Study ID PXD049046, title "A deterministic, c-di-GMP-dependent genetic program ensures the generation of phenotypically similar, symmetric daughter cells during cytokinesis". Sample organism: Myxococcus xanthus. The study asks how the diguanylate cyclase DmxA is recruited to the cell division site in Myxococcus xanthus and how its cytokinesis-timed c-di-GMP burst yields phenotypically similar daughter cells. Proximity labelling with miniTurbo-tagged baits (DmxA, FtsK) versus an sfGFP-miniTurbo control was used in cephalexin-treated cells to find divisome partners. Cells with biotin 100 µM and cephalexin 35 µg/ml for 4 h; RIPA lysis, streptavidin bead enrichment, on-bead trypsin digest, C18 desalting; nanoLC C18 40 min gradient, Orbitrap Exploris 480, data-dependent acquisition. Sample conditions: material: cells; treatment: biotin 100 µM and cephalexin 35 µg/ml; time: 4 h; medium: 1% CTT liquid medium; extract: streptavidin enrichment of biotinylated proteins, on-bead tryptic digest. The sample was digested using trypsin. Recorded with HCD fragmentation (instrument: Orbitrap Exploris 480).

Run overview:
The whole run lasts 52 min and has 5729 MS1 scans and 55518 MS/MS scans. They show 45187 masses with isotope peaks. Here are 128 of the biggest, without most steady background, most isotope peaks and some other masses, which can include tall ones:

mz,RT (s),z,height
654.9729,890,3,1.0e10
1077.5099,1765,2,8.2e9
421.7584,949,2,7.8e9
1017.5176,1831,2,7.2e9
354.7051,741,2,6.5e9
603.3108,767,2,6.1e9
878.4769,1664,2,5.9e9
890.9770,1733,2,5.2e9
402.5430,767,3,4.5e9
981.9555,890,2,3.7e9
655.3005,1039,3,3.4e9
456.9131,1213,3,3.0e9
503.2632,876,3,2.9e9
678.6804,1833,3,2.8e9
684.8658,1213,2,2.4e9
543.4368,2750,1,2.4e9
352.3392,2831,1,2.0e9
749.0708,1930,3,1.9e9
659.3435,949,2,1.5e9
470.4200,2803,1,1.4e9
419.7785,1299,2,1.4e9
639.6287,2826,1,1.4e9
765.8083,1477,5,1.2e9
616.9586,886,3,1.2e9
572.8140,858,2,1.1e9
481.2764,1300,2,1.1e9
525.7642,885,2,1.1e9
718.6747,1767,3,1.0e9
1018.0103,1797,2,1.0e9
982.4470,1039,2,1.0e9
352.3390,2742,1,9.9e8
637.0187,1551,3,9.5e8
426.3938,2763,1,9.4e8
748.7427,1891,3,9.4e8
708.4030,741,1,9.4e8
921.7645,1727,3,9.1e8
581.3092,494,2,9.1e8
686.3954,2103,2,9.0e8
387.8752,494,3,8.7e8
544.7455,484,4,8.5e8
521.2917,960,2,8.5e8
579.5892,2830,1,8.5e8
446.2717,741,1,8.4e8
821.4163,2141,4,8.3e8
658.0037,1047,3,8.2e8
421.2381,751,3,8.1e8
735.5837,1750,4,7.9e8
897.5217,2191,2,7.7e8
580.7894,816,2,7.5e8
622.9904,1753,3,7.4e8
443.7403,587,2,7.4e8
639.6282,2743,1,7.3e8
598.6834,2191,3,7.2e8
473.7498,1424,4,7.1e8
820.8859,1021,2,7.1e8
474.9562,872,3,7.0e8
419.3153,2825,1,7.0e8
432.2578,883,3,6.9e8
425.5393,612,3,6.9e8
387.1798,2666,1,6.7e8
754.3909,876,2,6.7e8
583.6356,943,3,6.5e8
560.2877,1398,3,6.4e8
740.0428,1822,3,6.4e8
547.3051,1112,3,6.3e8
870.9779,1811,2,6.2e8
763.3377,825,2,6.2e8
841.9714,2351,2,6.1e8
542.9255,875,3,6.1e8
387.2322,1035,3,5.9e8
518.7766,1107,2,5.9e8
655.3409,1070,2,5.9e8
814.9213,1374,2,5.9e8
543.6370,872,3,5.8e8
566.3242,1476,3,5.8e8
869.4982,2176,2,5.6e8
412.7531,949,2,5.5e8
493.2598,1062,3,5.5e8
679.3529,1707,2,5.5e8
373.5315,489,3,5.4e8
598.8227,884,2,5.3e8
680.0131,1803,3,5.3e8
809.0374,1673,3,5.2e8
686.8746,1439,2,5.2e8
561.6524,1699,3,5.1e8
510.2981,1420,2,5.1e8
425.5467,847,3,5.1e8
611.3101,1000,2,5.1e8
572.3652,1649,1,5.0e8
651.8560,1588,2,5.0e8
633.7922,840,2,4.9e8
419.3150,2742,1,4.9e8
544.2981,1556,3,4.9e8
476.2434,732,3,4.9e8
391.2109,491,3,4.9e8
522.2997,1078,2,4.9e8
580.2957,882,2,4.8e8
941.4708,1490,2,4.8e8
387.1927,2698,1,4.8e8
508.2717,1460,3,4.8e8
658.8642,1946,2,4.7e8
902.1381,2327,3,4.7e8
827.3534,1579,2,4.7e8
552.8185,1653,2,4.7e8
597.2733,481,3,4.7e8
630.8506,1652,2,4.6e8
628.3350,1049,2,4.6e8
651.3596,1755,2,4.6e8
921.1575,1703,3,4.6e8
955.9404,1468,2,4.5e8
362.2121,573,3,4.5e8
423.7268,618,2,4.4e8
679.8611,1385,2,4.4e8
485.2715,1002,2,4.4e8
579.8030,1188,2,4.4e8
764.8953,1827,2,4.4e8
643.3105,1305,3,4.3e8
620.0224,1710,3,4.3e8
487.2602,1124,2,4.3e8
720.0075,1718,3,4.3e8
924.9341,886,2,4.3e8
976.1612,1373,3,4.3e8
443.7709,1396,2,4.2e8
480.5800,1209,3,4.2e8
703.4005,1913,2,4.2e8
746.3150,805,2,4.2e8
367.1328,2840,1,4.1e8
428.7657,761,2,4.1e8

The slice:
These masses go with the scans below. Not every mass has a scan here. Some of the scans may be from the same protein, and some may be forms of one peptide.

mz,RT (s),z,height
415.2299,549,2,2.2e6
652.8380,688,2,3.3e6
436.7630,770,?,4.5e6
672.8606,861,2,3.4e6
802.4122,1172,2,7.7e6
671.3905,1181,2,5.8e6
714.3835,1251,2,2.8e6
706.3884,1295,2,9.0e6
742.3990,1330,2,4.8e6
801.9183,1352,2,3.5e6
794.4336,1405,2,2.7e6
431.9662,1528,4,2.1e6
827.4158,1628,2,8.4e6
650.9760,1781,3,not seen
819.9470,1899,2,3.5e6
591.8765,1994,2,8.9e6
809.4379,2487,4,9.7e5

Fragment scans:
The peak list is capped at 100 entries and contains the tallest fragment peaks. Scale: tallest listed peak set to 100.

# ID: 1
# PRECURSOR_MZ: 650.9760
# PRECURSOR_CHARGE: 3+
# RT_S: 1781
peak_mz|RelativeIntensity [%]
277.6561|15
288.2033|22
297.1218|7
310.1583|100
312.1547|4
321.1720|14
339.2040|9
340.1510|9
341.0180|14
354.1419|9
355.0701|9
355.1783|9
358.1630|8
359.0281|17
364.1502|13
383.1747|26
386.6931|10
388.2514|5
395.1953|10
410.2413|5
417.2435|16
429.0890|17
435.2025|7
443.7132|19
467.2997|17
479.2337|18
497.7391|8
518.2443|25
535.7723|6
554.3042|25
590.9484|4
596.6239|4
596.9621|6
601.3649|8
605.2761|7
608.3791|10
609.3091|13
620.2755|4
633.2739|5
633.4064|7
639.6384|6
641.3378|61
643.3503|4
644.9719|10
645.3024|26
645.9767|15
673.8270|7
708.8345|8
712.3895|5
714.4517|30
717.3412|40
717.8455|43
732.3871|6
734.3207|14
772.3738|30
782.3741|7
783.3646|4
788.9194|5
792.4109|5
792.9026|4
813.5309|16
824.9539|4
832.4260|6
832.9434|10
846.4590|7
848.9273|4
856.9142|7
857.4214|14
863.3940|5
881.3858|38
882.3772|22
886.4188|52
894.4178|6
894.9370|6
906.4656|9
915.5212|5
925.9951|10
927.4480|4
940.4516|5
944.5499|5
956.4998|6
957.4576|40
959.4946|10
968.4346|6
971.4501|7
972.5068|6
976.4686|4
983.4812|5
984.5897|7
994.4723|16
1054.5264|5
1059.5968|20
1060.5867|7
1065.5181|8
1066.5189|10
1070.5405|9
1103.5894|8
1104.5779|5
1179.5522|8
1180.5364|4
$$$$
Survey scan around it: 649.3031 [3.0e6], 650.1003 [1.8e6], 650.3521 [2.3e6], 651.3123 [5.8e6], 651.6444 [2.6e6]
Proposed peptides: {"YK(bio)SEFLANMSHELR": "40%", "something unlisted": "60%"}
Protein: histidine kinase (MXAN_6735, Q1CXM1), if the peptide is right
Peaks accounted for: [(277.6561, "y4^2+"), (288.2033, "y2"), (321.1720, "y5^2+"), (354.1419, "internal-SHE"), (364.1502, "internal-SEF"), (386.6931, "y6^2+"), (417.2435, "y3"), (435.2025, "y7-NH3^2+"), (443.7132, "y7^2+"), (479.2337, "y8^2+"), (497.7391, "b6^2+"), (518.2443, "b2"), (535.7723, "y9^2+"), (554.3042, "y4"), (596.6239, "y13^3+"), (596.9621, "y13^3+ iso1"), (605.2761, "b3"), (609.3091, "y10^2+"), (641.3378, "y5"), (644.9719, "p-H2O^3+"), (645.3024, "p-NH3^3+"), (673.8270, "y11^2+"), (708.8345, "y12-NH3^2+"), (717.3412, "y12^2+"), (717.8455, "y12^2+ iso1"), (734.3207, "b4"), (772.3738, "y6"), (881.3858, "b5"), (886.4188, "y7"), (957.4576, "y8"), (976.4686, "b6-H2O"), (994.4723, "b6"), (1065.5181, "b7"), (1066.5189, "b7 iso1"), (1070.5405, "y9"), (1179.5522, "b8")]

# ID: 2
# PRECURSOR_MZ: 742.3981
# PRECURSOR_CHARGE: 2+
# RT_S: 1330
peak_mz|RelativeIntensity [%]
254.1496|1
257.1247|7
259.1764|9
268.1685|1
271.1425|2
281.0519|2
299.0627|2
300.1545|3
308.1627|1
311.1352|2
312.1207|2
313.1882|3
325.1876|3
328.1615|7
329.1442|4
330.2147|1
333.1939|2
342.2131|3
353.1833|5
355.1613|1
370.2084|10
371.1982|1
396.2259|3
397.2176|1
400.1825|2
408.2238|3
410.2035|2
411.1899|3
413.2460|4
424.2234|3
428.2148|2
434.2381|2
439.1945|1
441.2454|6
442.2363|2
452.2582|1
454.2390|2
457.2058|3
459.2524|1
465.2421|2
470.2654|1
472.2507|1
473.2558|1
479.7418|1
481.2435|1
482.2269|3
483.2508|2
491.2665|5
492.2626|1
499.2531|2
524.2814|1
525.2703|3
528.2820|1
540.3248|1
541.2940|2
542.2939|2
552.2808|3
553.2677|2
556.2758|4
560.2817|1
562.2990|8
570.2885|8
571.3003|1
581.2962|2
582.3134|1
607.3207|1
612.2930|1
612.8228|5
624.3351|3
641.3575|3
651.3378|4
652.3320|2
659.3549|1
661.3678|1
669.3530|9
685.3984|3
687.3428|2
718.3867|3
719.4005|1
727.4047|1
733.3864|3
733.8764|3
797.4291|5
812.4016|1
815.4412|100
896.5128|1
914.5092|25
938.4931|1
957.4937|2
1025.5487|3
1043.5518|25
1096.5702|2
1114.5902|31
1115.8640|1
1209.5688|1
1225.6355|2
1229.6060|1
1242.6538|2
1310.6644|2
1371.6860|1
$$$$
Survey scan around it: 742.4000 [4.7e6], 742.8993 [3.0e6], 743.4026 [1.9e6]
Proposed peptides: {"LGAQAEVPGVAGTWK": "99%"}
Protein: histidine kinase (MXAN_6735, Q1CXM1)
Peaks accounted for: [(254.1496, "internal-VPG"), (257.1247, "internal-GAQ"), (271.1425, "internal-AQA"), (300.1545, "internal-AEV"), (311.1352, "internal-QAE-H2O"), (325.1876, "internal-PGVA"), (328.1615, "internal-GAQA"), (329.1442, "internal-QAE"), (333.1939, "y2"), (342.2131, "a4"), (353.1833, "b4-NH3"), (370.2084, "b4"), (400.1825, "internal-AQAE"), (408.2238, "y8^2+"), (424.2234, "b5-NH3"), (428.2148, "internal-QAEV"), (434.2381, "y3"), (441.2454, "b5"), (473.2558, "y4-H2O"), (491.2665, "y4"), (542.2939, "a6"), (552.2808, "b6-H2O"), (562.2990, "y5"), (570.2885, "b6"), (612.8228, "y12-H2O^2+"), (641.3575, "a7"), (652.3320, "b7-NH3"), (661.3678, "y6"), (669.3530, "b7"), (718.3867, "y7"), (733.3864, "p-H2O^2+"), (797.4291, "y8-H2O"), (815.4412, "y8"), (914.5092, "y9"), (1025.5487, "y10-H2O"), (1043.5518, "y10"), (1096.5702, "y11-H2O"), (1114.5902, "y11"), (1242.6538, "y12")]

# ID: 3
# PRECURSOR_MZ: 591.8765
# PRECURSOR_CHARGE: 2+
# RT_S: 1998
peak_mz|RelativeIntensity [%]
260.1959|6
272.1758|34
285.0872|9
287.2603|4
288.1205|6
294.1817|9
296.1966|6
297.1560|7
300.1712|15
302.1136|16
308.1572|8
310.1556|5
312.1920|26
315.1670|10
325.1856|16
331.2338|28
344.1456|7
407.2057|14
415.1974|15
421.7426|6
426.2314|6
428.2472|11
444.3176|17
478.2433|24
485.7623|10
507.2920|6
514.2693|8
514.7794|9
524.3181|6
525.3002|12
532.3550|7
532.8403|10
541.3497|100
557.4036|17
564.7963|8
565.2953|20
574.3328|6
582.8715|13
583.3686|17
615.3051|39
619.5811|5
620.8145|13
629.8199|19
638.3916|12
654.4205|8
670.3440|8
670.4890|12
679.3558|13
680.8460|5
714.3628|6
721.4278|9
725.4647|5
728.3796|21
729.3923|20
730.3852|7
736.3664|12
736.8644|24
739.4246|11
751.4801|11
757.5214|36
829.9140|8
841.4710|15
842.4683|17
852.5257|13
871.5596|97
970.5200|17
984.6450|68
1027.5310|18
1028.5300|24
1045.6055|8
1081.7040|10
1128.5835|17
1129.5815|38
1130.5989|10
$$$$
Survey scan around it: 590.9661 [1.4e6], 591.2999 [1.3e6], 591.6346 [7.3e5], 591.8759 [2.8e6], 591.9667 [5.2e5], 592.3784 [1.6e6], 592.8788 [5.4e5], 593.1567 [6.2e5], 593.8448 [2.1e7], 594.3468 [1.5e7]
Proposed peptides: {"TPLNSLLILAK": "99%"}
Protein: histidine kinase (MXAN_6735, Q1CXM1)
Peaks accounted for: [(294.1817, "b3-H2O"), (297.1560, "internal-LNS-H2O"), (312.1920, "b3"), (315.1670, "internal-LNS"), (325.1856, "internal-PLN"), (331.2338, "y3"), (426.2314, "b4"), (428.2472, "internal-LNSL"), (444.3176, "y4"), (525.3002, "internal-PLNSL"), (532.3550, "y10-H2O^2+"), (532.8403, "y10-NH3^2+"), (541.3497, "y10^2+"), (557.4036, "y5"), (582.8715, "p-H2O^2+"), (583.3686, "p-NH3^2+"), (638.3916, "internal-PLNSLL"), (670.4890, "y6"), (721.4278, "b7-H2O"), (739.4246, "b7"), (757.5214, "y7"), (852.5257, "b8"), (871.5596, "y8"), (984.6450, "y9"), (1081.7040, "y10")]
Another precursor seems to contribute: IWDVETGELLHAMTR/3 at m/z 590.97, with b2 300.1712, y3 407.2057, b3 415.1974, y4 478.2433, b4 514.2693, y5 615.3051, y7 841.4710, y8 970.5200, y9 1027.5310, y10 1128.5835

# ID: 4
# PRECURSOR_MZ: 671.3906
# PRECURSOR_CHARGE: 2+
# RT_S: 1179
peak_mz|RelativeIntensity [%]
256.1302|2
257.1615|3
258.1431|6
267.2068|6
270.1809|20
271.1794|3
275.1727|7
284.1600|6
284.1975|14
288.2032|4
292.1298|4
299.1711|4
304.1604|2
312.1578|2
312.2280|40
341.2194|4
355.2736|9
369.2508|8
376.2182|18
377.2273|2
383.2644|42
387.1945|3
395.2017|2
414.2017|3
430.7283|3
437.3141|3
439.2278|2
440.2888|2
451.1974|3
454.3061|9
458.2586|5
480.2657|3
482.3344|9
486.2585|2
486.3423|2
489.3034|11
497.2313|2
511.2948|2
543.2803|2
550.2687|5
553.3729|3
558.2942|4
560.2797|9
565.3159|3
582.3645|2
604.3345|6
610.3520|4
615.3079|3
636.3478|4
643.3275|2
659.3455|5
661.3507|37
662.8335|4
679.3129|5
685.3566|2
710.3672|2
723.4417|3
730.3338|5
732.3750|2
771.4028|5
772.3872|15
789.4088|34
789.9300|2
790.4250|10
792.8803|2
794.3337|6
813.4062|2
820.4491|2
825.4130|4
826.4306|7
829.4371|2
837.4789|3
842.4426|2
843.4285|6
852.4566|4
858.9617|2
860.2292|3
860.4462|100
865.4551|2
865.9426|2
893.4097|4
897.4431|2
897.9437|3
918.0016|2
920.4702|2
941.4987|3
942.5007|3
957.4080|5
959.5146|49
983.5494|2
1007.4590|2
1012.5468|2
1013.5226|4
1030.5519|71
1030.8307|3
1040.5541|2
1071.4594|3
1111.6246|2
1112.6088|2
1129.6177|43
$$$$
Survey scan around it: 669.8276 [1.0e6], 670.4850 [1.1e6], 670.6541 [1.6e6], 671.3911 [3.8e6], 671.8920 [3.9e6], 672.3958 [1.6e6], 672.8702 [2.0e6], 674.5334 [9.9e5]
Proposed peptides: {"VLVAVAQGDLTQK": "99%"}
Protein: histidine kinase (MXAN_6735, Q1CXM1)
Peaks accounted for: [(257.1615, "y2-H2O"), (258.1431, "y2-NH3"), (270.1809, "internal-VAV"), (275.1727, "y2"), (284.1975, "internal-LVA"), (299.1711, "internal-VAQ"), (312.2280, "b3"), (341.2194, "internal-VAVA"), (376.2182, "y3"), (383.2644, "b4"), (430.7283, "y8^2+"), (480.2657, "y9^2+"), (482.3344, "b5"), (489.3034, "y4"), (553.3729, "b6"), (565.3159, "y11^2+"), (604.3345, "y5"), (661.3507, "y6"), (771.4028, "y7-H2O"), (772.3872, "y7-NH3"), (789.4088, "y7"), (842.4426, "y8-H2O"), (843.4285, "y8-NH3"), (860.4462, "y8"), (941.4987, "y9-H2O"), (959.5146, "y9"), (1012.5468, "y10-H2O"), (1013.5226, "y10-NH3"), (1030.5519, "y10"), (1129.6177, "y11")]

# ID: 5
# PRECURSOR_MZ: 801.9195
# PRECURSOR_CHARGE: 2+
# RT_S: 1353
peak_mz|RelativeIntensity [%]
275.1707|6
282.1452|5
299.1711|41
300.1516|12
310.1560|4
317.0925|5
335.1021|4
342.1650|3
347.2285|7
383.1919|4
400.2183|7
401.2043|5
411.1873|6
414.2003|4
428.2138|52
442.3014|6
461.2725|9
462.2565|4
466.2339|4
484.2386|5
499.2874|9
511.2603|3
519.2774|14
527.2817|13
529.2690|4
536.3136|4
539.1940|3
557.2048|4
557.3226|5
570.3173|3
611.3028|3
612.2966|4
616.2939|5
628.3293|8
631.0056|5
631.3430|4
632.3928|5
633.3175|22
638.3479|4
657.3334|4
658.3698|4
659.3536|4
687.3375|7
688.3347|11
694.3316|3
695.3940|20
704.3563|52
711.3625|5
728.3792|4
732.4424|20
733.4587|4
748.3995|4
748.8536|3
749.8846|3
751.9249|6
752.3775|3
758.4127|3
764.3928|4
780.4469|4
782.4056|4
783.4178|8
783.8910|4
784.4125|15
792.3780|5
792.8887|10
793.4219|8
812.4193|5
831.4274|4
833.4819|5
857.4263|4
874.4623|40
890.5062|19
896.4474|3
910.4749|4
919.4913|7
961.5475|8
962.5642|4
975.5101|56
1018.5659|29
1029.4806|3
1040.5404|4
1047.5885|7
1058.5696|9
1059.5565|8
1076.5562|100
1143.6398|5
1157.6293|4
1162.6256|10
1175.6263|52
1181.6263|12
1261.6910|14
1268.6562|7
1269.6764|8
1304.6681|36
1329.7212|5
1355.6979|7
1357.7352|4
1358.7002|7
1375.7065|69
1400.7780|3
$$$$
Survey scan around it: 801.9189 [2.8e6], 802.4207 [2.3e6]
Proposed peptides: {"NIAEVTTAVANGDLSK": "99%"}
Protein: histidine kinase (MXAN_6735, Q1CXM1)
Peaks accounted for: [(282.1452, "b3-NH3"), (299.1711, "b3"), (347.2285, "y3"), (400.2183, "a4"), (401.2043, "internal-AEVT"), (411.1873, "b4-NH3"), (428.2138, "b4"), (462.2565, "y4"), (499.2874, "a5"), (519.2774, "y5"), (527.2817, "b5"), (611.3028, "b6-NH3"), (616.2939, "y6-NH3"), (628.3293, "b6"), (633.3175, "y6"), (704.3563, "y7"), (711.3625, "b7-H2O"), (782.4056, "b8-H2O"), (874.4623, "y9"), (975.5101, "y10"), (1076.5562, "y11"), (1175.6263, "y12"), (1304.6681, "y13"), (1375.7065, "y14")]

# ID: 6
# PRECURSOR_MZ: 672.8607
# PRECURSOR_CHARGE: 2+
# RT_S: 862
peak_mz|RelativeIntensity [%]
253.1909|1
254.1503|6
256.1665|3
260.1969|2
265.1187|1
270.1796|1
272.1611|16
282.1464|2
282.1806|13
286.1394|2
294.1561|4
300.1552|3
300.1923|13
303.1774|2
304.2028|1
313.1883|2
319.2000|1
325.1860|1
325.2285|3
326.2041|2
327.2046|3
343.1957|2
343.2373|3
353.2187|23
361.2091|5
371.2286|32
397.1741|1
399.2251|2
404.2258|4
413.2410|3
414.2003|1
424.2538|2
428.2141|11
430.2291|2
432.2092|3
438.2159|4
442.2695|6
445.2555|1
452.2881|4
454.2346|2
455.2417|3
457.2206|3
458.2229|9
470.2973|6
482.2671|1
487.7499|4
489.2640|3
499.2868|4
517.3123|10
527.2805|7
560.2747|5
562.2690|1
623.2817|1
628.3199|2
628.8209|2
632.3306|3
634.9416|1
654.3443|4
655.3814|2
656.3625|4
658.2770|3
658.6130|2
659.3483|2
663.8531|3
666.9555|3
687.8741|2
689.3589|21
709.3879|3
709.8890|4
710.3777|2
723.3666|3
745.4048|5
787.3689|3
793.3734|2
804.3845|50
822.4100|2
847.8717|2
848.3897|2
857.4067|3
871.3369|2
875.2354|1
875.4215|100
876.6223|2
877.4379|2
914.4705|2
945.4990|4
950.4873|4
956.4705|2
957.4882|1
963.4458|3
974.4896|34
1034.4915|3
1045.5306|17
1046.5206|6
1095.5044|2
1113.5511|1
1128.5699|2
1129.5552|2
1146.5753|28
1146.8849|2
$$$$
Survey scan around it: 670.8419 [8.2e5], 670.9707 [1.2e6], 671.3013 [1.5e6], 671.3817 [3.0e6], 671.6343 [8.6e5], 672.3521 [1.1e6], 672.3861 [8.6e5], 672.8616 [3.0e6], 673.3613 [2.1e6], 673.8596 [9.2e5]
Proposed peptides: {"VVTAVAN(deam)GDLTQR": "99%"}
Protein: histidine kinase (MXAN_6735, Q1CXM1)
Peaks accounted for: [(254.1503, "internal-VTA-H2O"), (272.1611, "internal-VTA"), (282.1806, "b3-H2O"), (286.1394, "internal-VAN(deam)"), (300.1923, "b3"), (303.1774, "y2"), (325.1860, "internal-LTQ-H2O"), (343.1957, "internal-LTQ"), (343.2373, "a4"), (353.2187, "b4-H2O"), (371.2286, "b4"), (404.2258, "y3"), (438.2159, "y8^2+"), (452.2881, "b5-H2O"), (458.2229, "internal-DLTQ"), (470.2973, "b5"), (487.7499, "y9^2+"), (517.3123, "y4"), (632.3306, "y5"), (656.3625, "b7"), (663.8531, "p-H2O^2+"), (689.3589, "y6"), (804.3845, "y7"), (857.4067, "y8-H2O"), (875.4215, "y8"), (974.4896, "y9"), (1045.5306, "y10"), (1128.5699, "y11-H2O"), (1129.5552, "y11-NH3"), (1146.5753, "y11")]

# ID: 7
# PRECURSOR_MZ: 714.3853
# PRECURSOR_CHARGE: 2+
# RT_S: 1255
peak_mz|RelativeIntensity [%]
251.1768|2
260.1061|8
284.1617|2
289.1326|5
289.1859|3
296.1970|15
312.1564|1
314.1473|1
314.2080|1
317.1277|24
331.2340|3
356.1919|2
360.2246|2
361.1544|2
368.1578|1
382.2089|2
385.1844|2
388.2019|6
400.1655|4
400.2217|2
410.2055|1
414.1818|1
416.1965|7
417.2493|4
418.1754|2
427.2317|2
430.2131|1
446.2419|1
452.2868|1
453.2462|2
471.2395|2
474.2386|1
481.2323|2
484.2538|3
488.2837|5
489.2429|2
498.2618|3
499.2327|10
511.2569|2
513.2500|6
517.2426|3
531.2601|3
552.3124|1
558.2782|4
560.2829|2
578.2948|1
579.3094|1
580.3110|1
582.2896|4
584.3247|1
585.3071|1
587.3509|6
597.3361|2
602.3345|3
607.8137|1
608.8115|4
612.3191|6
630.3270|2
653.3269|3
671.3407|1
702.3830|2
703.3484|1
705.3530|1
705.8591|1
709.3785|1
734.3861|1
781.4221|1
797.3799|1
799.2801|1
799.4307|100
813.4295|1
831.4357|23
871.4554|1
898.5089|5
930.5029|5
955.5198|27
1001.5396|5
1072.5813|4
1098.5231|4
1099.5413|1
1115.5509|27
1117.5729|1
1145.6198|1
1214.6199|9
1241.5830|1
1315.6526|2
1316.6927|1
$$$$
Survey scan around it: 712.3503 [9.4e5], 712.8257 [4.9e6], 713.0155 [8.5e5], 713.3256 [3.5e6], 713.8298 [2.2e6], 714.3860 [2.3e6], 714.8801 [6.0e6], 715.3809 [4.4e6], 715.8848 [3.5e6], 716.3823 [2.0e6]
Proposed peptides: {"LGGQAAVPGVSGTWK": "90%"}
Protein: histidine kinase (MXAN_6735, Q1CXM1)
Peaks accounted for: [(356.1919, "b4"), (410.2055, "b5-NH3"), (427.2317, "b5"), (474.2386, "y4-NH3"), (498.2618, "b6"), (560.2829, "y5-H2O"), (578.2948, "y5"), (580.3110, "b7-NH3"), (597.3361, "b7"), (734.3861, "y7"), (813.4295, "y8-H2O"), (831.4357, "y8"), (930.5029, "y9"), (1001.5396, "y10"), (1072.5813, "y11")]

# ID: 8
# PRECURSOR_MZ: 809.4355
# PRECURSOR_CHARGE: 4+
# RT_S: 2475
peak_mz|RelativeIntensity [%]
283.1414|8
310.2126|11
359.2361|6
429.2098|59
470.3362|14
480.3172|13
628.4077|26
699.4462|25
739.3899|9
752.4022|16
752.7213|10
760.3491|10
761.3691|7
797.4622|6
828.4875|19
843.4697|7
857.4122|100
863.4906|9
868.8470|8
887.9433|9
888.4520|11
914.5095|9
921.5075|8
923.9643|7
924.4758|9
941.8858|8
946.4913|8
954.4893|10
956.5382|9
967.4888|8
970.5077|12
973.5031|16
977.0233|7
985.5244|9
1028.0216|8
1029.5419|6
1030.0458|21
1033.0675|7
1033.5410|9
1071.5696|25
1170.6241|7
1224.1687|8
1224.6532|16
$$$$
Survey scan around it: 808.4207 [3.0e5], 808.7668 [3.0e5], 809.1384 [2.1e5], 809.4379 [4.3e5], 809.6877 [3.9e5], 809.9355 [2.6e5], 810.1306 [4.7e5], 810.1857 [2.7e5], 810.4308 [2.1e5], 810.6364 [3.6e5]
Proposed peptides: {"LIMSELTPLVSAHHGAFFLVDGAEAGTPLLK": "90%"}
Protein: histidine kinase (MXAN_6735, Q1CXM1)
Peaks accounted for: [(310.2126, "internal-PLV"), (470.3362, "y4"), (628.4077, "y6"), (699.4462, "y7"), (828.4875, "y8"), (956.5382, "y10"), (1033.0675, "b19^2+"), (1071.5696, "y11"), (1170.6241, "y12"), (1224.1687, "y24^2+")]

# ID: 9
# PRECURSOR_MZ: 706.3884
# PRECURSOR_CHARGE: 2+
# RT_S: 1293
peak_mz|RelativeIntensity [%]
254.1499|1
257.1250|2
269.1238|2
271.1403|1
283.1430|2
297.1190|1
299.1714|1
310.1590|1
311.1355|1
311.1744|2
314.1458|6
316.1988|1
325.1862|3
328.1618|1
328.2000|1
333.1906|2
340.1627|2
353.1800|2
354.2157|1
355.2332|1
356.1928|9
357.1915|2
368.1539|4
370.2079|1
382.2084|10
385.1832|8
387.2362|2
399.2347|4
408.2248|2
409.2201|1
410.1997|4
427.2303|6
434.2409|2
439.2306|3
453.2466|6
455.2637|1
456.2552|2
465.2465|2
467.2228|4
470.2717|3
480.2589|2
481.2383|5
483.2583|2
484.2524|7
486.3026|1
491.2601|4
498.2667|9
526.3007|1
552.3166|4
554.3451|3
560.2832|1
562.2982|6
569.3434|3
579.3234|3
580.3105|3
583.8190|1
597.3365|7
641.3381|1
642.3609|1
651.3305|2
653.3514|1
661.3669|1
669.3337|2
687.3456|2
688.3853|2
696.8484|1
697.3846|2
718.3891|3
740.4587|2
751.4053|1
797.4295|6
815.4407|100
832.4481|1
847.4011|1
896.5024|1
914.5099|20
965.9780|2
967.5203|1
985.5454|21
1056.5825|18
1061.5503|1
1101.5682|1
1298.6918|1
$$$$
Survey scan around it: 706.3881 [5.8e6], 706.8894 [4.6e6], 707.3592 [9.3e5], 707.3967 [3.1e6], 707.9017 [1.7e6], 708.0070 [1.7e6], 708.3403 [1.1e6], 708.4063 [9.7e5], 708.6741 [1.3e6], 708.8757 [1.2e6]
Proposed peptides: {"LGGQAAVPGVAGTWK": "99%"}
Protein: histidine kinase (MXAN_6735, Q1CXM1)
Peaks accounted for: [(254.1499, "internal-VPG"), (257.1250, "internal-GQA"), (271.1403, "internal-QAA"), (314.1458, "internal-GGQA"), (325.1862, "internal-AVPG"), (328.1618, "internal-GQAA"), (328.2000, "a4"), (333.1906, "y2"), (356.1928, "b4"), (370.2079, "internal-QAAV"), (382.2084, "internal-PGVAG"), (399.2347, "a5"), (408.2248, "y8^2+"), (409.2201, "b5-H2O"), (410.1997, "b5-NH3"), (427.2303, "b5"), (434.2409, "y3"), (470.2717, "a6"), (480.2589, "b6-H2O"), (481.2383, "b6-NH3"), (483.2583, "internal-PGVAGT"), (491.2601, "y4"), (498.2667, "b6"), (562.2982, "y5"), (569.3434, "a7"), (579.3234, "b7-H2O"), (580.3105, "b7-NH3"), (583.8190, "y12-H2O^2+"), (597.3365, "b7"), (641.3381, "y14-NH3^2+"), (661.3669, "y6"), (697.3846, "p-H2O^2+"), (718.3891, "y7"), (751.4053, "b9"), (797.4295, "y8-H2O"), (815.4407, "y8"), (896.5024, "y9-H2O"), (914.5099, "y9"), (985.5454, "y10"), (1056.5825, "y11"), (1298.6918, "y14")]

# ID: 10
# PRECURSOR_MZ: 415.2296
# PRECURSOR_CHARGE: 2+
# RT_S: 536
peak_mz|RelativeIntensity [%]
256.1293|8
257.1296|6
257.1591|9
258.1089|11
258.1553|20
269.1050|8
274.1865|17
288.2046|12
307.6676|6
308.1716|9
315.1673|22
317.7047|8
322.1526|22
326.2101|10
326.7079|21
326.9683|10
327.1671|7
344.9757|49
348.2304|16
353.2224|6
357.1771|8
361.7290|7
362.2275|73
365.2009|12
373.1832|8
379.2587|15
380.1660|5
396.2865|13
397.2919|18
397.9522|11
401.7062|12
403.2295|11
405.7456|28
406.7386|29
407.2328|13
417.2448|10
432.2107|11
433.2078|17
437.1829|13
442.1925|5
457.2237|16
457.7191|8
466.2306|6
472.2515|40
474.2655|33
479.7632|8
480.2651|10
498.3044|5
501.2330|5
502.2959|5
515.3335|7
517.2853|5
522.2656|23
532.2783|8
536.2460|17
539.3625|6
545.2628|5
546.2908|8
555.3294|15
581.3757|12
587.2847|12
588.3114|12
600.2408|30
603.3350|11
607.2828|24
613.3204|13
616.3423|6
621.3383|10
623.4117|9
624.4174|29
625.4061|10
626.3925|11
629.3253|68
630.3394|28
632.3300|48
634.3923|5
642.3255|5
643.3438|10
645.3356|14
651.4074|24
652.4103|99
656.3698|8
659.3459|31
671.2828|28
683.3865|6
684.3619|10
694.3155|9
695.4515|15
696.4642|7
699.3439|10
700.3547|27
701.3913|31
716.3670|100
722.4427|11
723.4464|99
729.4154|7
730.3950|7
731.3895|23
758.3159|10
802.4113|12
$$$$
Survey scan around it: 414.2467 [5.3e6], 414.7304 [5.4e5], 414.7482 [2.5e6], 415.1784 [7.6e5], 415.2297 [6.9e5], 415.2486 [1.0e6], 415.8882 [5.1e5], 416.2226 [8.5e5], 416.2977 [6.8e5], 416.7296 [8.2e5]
Proposed peptides: {"LGGQAEVR": "90%"}
Protein: histidine kinase (MXAN_6735, Q1CXM1)
Peaks accounted for: [(257.1591, "y2-NH3"), (274.1865, "y2"), (403.2295, "y3"), (474.2655, "y4"), (642.3255, "y6-NH3"), (659.3459, "y6"), (699.3439, "y7-NH3"), (716.3670, "y7")]
Another precursor seems to contribute: ASAYDM(ox)R/2 at m/z 415.18, with y2 322.1526, y3 437.1829, y4 600.2408, y5 671.2828, y6 758.3159

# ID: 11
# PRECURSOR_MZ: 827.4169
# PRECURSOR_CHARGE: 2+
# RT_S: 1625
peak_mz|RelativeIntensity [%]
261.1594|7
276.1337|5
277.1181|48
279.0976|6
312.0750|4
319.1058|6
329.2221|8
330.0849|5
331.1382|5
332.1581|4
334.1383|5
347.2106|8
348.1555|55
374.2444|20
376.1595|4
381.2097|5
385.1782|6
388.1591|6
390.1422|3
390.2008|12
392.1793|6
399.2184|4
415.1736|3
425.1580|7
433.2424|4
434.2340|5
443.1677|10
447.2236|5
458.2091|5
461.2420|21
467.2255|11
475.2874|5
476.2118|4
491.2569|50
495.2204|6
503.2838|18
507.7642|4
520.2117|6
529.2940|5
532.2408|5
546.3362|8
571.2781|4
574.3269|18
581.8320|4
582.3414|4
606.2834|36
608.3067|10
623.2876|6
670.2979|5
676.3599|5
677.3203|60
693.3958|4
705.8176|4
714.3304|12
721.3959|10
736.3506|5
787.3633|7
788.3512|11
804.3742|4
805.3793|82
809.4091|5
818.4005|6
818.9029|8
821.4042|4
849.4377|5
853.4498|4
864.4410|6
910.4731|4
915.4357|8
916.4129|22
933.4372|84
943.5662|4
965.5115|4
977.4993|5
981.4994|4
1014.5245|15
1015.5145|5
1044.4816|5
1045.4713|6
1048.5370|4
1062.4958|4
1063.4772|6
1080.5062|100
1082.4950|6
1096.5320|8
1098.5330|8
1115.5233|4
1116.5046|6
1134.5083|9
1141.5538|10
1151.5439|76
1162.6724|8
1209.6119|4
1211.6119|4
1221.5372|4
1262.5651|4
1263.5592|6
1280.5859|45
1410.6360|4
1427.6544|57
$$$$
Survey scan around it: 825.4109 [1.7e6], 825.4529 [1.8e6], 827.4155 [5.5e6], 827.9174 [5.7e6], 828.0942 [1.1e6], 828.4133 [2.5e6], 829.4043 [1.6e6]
Proposed peptides: {"LIFEAFQQADGSTAR": "50%", "IIFEAFQQADGSTAR": "50%"}
The sequence fits with Ile and with Leu.
Protein: histidine kinase (MXAN_6735, Q1CXM1)
Fragments explained for the leading candidate: [(261.1594, "internal-IF"), (276.1337, "internal-FQ"), (277.1181, "internal-FE"), (348.1555, "internal-FEA"), (374.2444, "b3"), (390.2008, "internal-IFE"), (434.2340, "y4"), (461.2420, "internal-IFEA"), (467.2255, "y9^2+"), (475.2874, "a4"), (476.2118, "internal-EAFQ"), (491.2569, "y5"), (495.2204, "internal-FEAF"), (503.2838, "b4"), (532.2408, "y10-NH3^2+"), (574.3269, "b5"), (606.2834, "y6"), (677.3203, "y7"), (693.3958, "a6"), (705.8176, "y13-NH3^2+"), (714.3304, "y13^2+"), (721.3959, "b6"), (787.3633, "y8-H2O"), (788.3512, "y8-NH3"), (805.3793, "y8"), (818.9029, "p-NH3^2+"), (915.4357, "y9-H2O"), (916.4129, "y9-NH3"), (933.4372, "y9"), (977.4993, "b8"), (1048.5370, "b9"), (1062.4958, "y10-H2O"), (1063.4772, "y10-NH3"), (1080.5062, "y10"), (1134.5083, "y11-NH3"), (1151.5439, "y11"), (1262.5651, "y12-H2O"), (1263.5592, "y12-NH3"), (1280.5859, "y12"), (1410.6360, "y13-NH3"), (1427.6544, "y13")]

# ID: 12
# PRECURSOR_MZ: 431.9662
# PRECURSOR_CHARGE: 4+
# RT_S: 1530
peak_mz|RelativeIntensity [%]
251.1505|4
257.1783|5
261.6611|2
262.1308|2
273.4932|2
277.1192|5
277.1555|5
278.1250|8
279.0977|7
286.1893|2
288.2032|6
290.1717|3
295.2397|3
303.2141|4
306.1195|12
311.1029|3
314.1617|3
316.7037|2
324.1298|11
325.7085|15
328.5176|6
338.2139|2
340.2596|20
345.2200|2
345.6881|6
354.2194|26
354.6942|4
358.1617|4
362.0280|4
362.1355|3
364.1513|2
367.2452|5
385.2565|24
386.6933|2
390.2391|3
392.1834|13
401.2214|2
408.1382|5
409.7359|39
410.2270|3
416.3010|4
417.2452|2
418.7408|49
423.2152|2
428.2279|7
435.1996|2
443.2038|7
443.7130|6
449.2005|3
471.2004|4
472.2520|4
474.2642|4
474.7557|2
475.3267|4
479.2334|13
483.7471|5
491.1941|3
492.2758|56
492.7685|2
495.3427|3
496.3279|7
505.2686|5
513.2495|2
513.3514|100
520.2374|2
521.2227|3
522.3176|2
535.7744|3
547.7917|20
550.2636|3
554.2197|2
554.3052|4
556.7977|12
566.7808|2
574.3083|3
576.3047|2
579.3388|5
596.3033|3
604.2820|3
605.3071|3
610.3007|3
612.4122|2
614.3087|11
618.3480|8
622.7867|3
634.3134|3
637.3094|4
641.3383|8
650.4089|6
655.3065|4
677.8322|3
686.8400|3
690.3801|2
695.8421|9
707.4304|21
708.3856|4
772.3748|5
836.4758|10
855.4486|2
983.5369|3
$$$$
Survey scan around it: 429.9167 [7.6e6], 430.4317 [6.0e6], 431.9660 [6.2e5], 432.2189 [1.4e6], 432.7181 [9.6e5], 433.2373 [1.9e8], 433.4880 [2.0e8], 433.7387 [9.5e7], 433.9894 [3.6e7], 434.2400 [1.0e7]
Proposed peptides: {"YKSEFLANMSHELR": "90%"}
Protein: histidine kinase (MXAN_6735, Q1CXM1)
Peaks accounted for: [(288.2032, "y2"), (386.6933, "y6^2+"), (417.2452, "y3"), (435.1996, "y7-NH3^2+"), (443.7130, "y7^2+"), (479.2334, "y8^2+"), (535.7744, "y9^2+"), (554.3052, "y4"), (641.3383, "y5"), (655.3065, "b5"), (772.3748, "y6")]

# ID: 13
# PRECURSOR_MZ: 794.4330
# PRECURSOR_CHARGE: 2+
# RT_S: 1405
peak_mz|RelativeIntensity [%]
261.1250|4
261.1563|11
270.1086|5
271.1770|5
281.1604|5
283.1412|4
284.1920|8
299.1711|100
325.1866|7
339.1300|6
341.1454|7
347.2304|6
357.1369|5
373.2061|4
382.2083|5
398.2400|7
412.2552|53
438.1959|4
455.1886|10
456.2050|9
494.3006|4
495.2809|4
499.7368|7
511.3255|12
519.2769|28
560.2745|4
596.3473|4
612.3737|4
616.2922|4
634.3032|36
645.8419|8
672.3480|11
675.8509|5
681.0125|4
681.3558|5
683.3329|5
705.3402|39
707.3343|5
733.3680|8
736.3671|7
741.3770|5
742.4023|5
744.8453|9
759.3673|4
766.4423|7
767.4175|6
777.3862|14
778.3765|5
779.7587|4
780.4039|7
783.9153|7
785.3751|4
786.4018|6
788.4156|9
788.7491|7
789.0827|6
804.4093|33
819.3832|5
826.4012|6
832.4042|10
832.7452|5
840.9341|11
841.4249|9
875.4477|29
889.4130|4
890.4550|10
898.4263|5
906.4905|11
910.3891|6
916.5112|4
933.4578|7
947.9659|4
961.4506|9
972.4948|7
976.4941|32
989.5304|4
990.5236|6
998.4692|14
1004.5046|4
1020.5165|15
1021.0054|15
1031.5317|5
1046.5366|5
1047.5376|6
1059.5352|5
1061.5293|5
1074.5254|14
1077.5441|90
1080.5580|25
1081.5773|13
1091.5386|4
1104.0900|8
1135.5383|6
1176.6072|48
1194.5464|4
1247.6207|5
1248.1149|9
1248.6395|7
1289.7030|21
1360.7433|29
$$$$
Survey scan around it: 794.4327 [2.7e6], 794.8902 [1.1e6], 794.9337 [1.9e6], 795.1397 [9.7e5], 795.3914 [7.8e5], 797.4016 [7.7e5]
Proposed peptides: {"NIALVTTAVAN(deam)GDLSK": "99%"}
Protein: histidine kinase (MXAN_6735, Q1CXM1)
Peaks accounted for: [(271.1770, "a3"), (281.1604, "b3-H2O"), (299.1711, "b3"), (347.2304, "y3"), (373.2061, "internal-VTTA"), (412.2552, "b4"), (494.3006, "b5-NH3"), (511.3255, "b5"), (519.2769, "y5"), (612.3737, "b6"), (616.2922, "y6-H2O"), (634.3032, "y6"), (705.3402, "y7"), (766.4423, "b8-H2O"), (786.4018, "y8-H2O"), (804.4093, "y8"), (875.4477, "y9"), (976.4941, "y10"), (1059.5352, "y11-H2O"), (1077.5441, "y11"), (1176.6072, "y12"), (1289.7030, "y13"), (1360.7433, "y14")]

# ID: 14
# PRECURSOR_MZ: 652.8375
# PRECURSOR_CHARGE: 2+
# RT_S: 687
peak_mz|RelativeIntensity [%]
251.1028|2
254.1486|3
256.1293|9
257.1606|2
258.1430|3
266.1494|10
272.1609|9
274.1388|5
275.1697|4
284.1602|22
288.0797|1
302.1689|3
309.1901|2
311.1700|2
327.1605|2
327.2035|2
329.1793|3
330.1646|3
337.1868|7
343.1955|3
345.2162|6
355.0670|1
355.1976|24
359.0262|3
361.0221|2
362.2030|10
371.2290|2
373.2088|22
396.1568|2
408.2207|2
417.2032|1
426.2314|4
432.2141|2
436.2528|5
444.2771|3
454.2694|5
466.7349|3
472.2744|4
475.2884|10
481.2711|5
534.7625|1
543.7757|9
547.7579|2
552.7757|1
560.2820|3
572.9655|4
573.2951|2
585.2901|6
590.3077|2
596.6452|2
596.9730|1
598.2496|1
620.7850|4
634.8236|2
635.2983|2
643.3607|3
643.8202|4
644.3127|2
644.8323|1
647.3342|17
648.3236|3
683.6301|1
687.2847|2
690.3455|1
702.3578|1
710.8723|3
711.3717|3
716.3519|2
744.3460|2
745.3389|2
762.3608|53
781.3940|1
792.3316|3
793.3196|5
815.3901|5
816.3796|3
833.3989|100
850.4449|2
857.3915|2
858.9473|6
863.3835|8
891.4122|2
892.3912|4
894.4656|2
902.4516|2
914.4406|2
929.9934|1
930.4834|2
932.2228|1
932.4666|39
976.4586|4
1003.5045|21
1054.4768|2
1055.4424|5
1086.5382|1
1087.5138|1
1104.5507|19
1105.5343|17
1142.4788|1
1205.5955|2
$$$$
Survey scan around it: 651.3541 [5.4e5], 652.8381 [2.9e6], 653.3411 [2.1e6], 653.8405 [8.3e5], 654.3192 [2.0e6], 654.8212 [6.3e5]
Proposed peptides: {"VTTAVAN(deam)GDLSQK": "99%"}
Protein: histidine kinase (MXAN_6735, Q1CXM1)
Peaks accounted for: [(254.1486, "internal-TAV-H2O"), (256.1293, "internal-TTA-H2O"), (257.1606, "y2-H2O"), (258.1430, "y2-NH3"), (272.1609, "internal-TAV"), (274.1388, "internal-TTA"), (275.1697, "y2"), (284.1602, "b3-H2O"), (288.0797, "internal-N(deam)GD"), (302.1689, "b3"), (311.1700, "internal-LSQ-H2O"), (329.1793, "internal-LSQ"), (343.1955, "internal-TAVA"), (355.1976, "b4-H2O"), (362.2030, "y3"), (373.2088, "b4"), (417.2032, "y8^2+"), (444.2771, "a5"), (454.2694, "b5-H2O"), (466.7349, "y9^2+"), (472.2744, "b5"), (475.2884, "y4"), (543.7757, "y11-H2O^2+"), (552.7757, "y11^2+"), (590.3077, "y5"), (647.3342, "y6"), (744.3460, "y7-H2O"), (745.3389, "y7-NH3"), (762.3608, "y7"), (815.3901, "y8-H2O"), (816.3796, "y8-NH3"), (833.3989, "y8"), (932.4666, "y9"), (1003.5045, "y10"), (1086.5382, "y11-H2O"), (1087.5138, "y11-NH3"), (1104.5507, "y11"), (1205.5955, "y12")]

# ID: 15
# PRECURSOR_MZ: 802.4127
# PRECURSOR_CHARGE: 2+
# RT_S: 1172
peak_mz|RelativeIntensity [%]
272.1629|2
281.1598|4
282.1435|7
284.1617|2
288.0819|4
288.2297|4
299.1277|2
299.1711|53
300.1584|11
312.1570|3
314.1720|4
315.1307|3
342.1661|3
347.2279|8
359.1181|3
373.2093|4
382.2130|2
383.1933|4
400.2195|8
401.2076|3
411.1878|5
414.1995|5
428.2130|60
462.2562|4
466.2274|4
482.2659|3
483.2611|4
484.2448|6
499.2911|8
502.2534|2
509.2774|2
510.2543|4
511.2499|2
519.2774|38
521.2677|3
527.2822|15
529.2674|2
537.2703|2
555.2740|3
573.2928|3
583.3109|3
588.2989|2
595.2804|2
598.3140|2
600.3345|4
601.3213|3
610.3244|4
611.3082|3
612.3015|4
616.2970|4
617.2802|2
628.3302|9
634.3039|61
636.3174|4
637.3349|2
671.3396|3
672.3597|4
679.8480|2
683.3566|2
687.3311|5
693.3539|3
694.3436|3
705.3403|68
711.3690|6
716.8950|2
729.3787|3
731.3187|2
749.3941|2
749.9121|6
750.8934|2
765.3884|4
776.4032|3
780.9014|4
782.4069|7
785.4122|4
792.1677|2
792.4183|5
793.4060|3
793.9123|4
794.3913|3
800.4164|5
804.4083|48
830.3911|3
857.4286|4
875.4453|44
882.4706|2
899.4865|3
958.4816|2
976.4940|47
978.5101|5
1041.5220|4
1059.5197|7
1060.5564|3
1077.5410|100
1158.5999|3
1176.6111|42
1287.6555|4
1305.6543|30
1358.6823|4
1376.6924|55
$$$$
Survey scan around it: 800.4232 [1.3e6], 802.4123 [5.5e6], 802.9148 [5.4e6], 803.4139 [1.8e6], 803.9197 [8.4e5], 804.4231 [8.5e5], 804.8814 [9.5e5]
Compared with scan 5, the neutral mass is about 0.99 Da heavier. Recurring here: scan 5's b3, b4, b5, b6, y3, y4 and y5. Shifted by that mass: that scan's y6 to 634.3039, y7 to 705.3403, y9 to 875.4453, y10 to 976.4940, y11 to 1077.5410.
Proposed peptides: {"NIAEVTTAVAN(deam)GDLSK": "99%"}
Protein: histidine kinase (MXAN_6735, Q1CXM1)
Peaks accounted for: [(272.1629, "internal-TAV"), (281.1598, "b3-H2O"), (282.1435, "b3-NH3"), (288.0819, "internal-N(deam)GD"), (299.1711, "b3"), (314.1720, "internal-IAE"), (347.2279, "y3"), (359.1181, "internal-AN(deam)GD"), (373.2093, "internal-VTTA"), (400.2195, "a4"), (411.1878, "b4-NH3"), (428.2130, "b4"), (462.2562, "y4"), (499.2911, "a5"), (502.2534, "y5-NH3"), (510.2543, "b5-NH3"), (519.2774, "y5"), (527.2822, "b5"), (600.3345, "a6"), (610.3244, "b6-H2O"), (611.3082, "b6-NH3"), (616.2970, "y6-H2O"), (617.2802, "y6-NH3"), (628.3302, "b6"), (634.3039, "y6"), (679.8480, "y14-H2O^2+"), (687.3311, "y7-H2O"), (705.3403, "y7"), (711.3690, "b7-H2O"), (729.3787, "b7"), (782.4069, "b8-H2O"), (793.4060, "p-H2O^2+"), (793.9123, "p-H2O^2+ iso1"), (800.4164, "b8"), (804.4083, "y8"), (857.4286, "y9-H2O"), (875.4453, "y9"), (899.4865, "b9"), (958.4816, "y10-H2O"), (976.4940, "y10"), (1077.5410, "y11"), (1158.5999, "y12-H2O"), (1176.6111, "y12"), (1305.6543, "y13"), (1358.6823, "y14-H2O"), (1376.6924, "y14")]

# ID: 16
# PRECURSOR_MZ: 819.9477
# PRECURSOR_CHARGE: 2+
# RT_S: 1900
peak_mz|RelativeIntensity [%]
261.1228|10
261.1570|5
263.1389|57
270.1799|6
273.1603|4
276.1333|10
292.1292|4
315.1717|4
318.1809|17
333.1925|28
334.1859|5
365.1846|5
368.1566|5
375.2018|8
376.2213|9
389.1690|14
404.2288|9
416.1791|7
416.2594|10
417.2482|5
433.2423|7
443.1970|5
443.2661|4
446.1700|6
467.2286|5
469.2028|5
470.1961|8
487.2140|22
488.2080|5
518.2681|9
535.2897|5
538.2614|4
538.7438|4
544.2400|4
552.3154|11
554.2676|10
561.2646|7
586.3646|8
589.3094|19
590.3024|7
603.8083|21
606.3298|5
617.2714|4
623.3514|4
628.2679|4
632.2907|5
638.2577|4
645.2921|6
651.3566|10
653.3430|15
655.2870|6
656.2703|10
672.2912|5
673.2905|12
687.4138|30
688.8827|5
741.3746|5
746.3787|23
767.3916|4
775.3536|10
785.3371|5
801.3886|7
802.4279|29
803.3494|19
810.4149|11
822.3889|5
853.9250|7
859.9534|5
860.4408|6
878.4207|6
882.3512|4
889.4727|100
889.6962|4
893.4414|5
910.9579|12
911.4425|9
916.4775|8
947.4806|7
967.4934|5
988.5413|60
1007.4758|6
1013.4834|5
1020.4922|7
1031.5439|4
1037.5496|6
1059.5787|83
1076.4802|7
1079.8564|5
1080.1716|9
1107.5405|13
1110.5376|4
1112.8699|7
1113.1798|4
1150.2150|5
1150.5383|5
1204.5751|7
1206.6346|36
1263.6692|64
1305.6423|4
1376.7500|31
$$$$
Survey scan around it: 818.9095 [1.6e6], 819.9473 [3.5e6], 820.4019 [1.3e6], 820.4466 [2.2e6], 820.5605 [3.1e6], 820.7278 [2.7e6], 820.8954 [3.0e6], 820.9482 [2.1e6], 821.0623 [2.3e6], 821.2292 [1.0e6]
Proposed peptides: {"YVLGFAVSDTGIGIAR": "99%"}
Protein: histidine kinase (MXAN_6735, Q1CXM1)
Peaks accounted for: [(263.1389, "b2"), (270.1799, "internal-VLG"), (276.1333, "internal-GFA"), (318.1809, "internal-LGF"), (375.2018, "internal-GFAV"), (376.2213, "b3"), (416.2594, "y4"), (417.2482, "internal-VLGF"), (433.2423, "b4"), (586.3646, "y6"), (623.3514, "a6"), (651.3566, "b6"), (687.4138, "y7"), (688.8827, "y14^2+"), (802.4279, "y8"), (889.4727, "y9"), (988.5413, "y10"), (1059.5787, "y11"), (1110.5376, "b11"), (1206.6346, "y12"), (1263.6692, "y13"), (1376.7500, "y14")]

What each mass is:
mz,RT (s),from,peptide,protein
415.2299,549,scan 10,LGGQAEVR,histidine kinase (Q1CXM1)
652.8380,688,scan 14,VTTAVAN(deam)GDLSQK,histidine kinase (Q1CXM1)
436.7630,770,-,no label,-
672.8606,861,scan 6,VVTAVAN(deam)GDLTQR,histidine kinase (Q1CXM1)
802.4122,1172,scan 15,NIAEVTTAVAN(deam)GDLSK,histidine kinase (Q1CXM1)
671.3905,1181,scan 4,VLVAVAQGDLTQK,histidine kinase (Q1CXM1)
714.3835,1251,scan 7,LGGQAAVPGVSGTWK,histidine kinase (Q1CXM1)
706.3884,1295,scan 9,LGGQAAVPGVAGTWK,histidine kinase (Q1CXM1)
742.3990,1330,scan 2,LGAQAEVPGVAGTWK,histidine kinase (Q1CXM1)
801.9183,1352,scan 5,NIAEVTTAVANGDLSK,histidine kinase (Q1CXM1)
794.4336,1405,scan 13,NIALVTTAVAN(deam)GDLSK,histidine kinase (Q1CXM1)
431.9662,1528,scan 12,YKSEFLANMSHELR,histidine kinase (Q1CXM1)
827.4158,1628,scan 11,LIFEAFQQADGSTAR (I or L uncertain),histidine kinase (Q1CXM1)
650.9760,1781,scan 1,YK(bio)SEFLANMSHELR (only a guess),"histidine kinase (Q1CXM1), if the peptide is right"
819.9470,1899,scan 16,YVLGFAVSDTGIGIAR,histidine kinase (Q1CXM1)
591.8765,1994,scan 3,TPLNSLLILAK,histidine kinase (Q1CXM1)
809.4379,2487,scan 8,LIMSELTPLVSAHHGAFFLVDGAEAGTPLLK,histidine kinase (Q1CXM1)

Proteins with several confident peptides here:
- Scans 2, 3, 4, 5, 6, 7, 8, 9, 10, 11, 12, 13, 14, 15 and 16: 14 peptides of histidine kinase (MXAN_6735, Q1CXM1). These scans cover residues 194-206, 254-261, 346-360, 659-671, 898-912, 931-946, 1027-1039, 1082-1096, 1207-1222, 1558-1588, 1773-1797, 1936-1951 and 1956-1970 of its 2478 residues. Scan 1 may belong here too.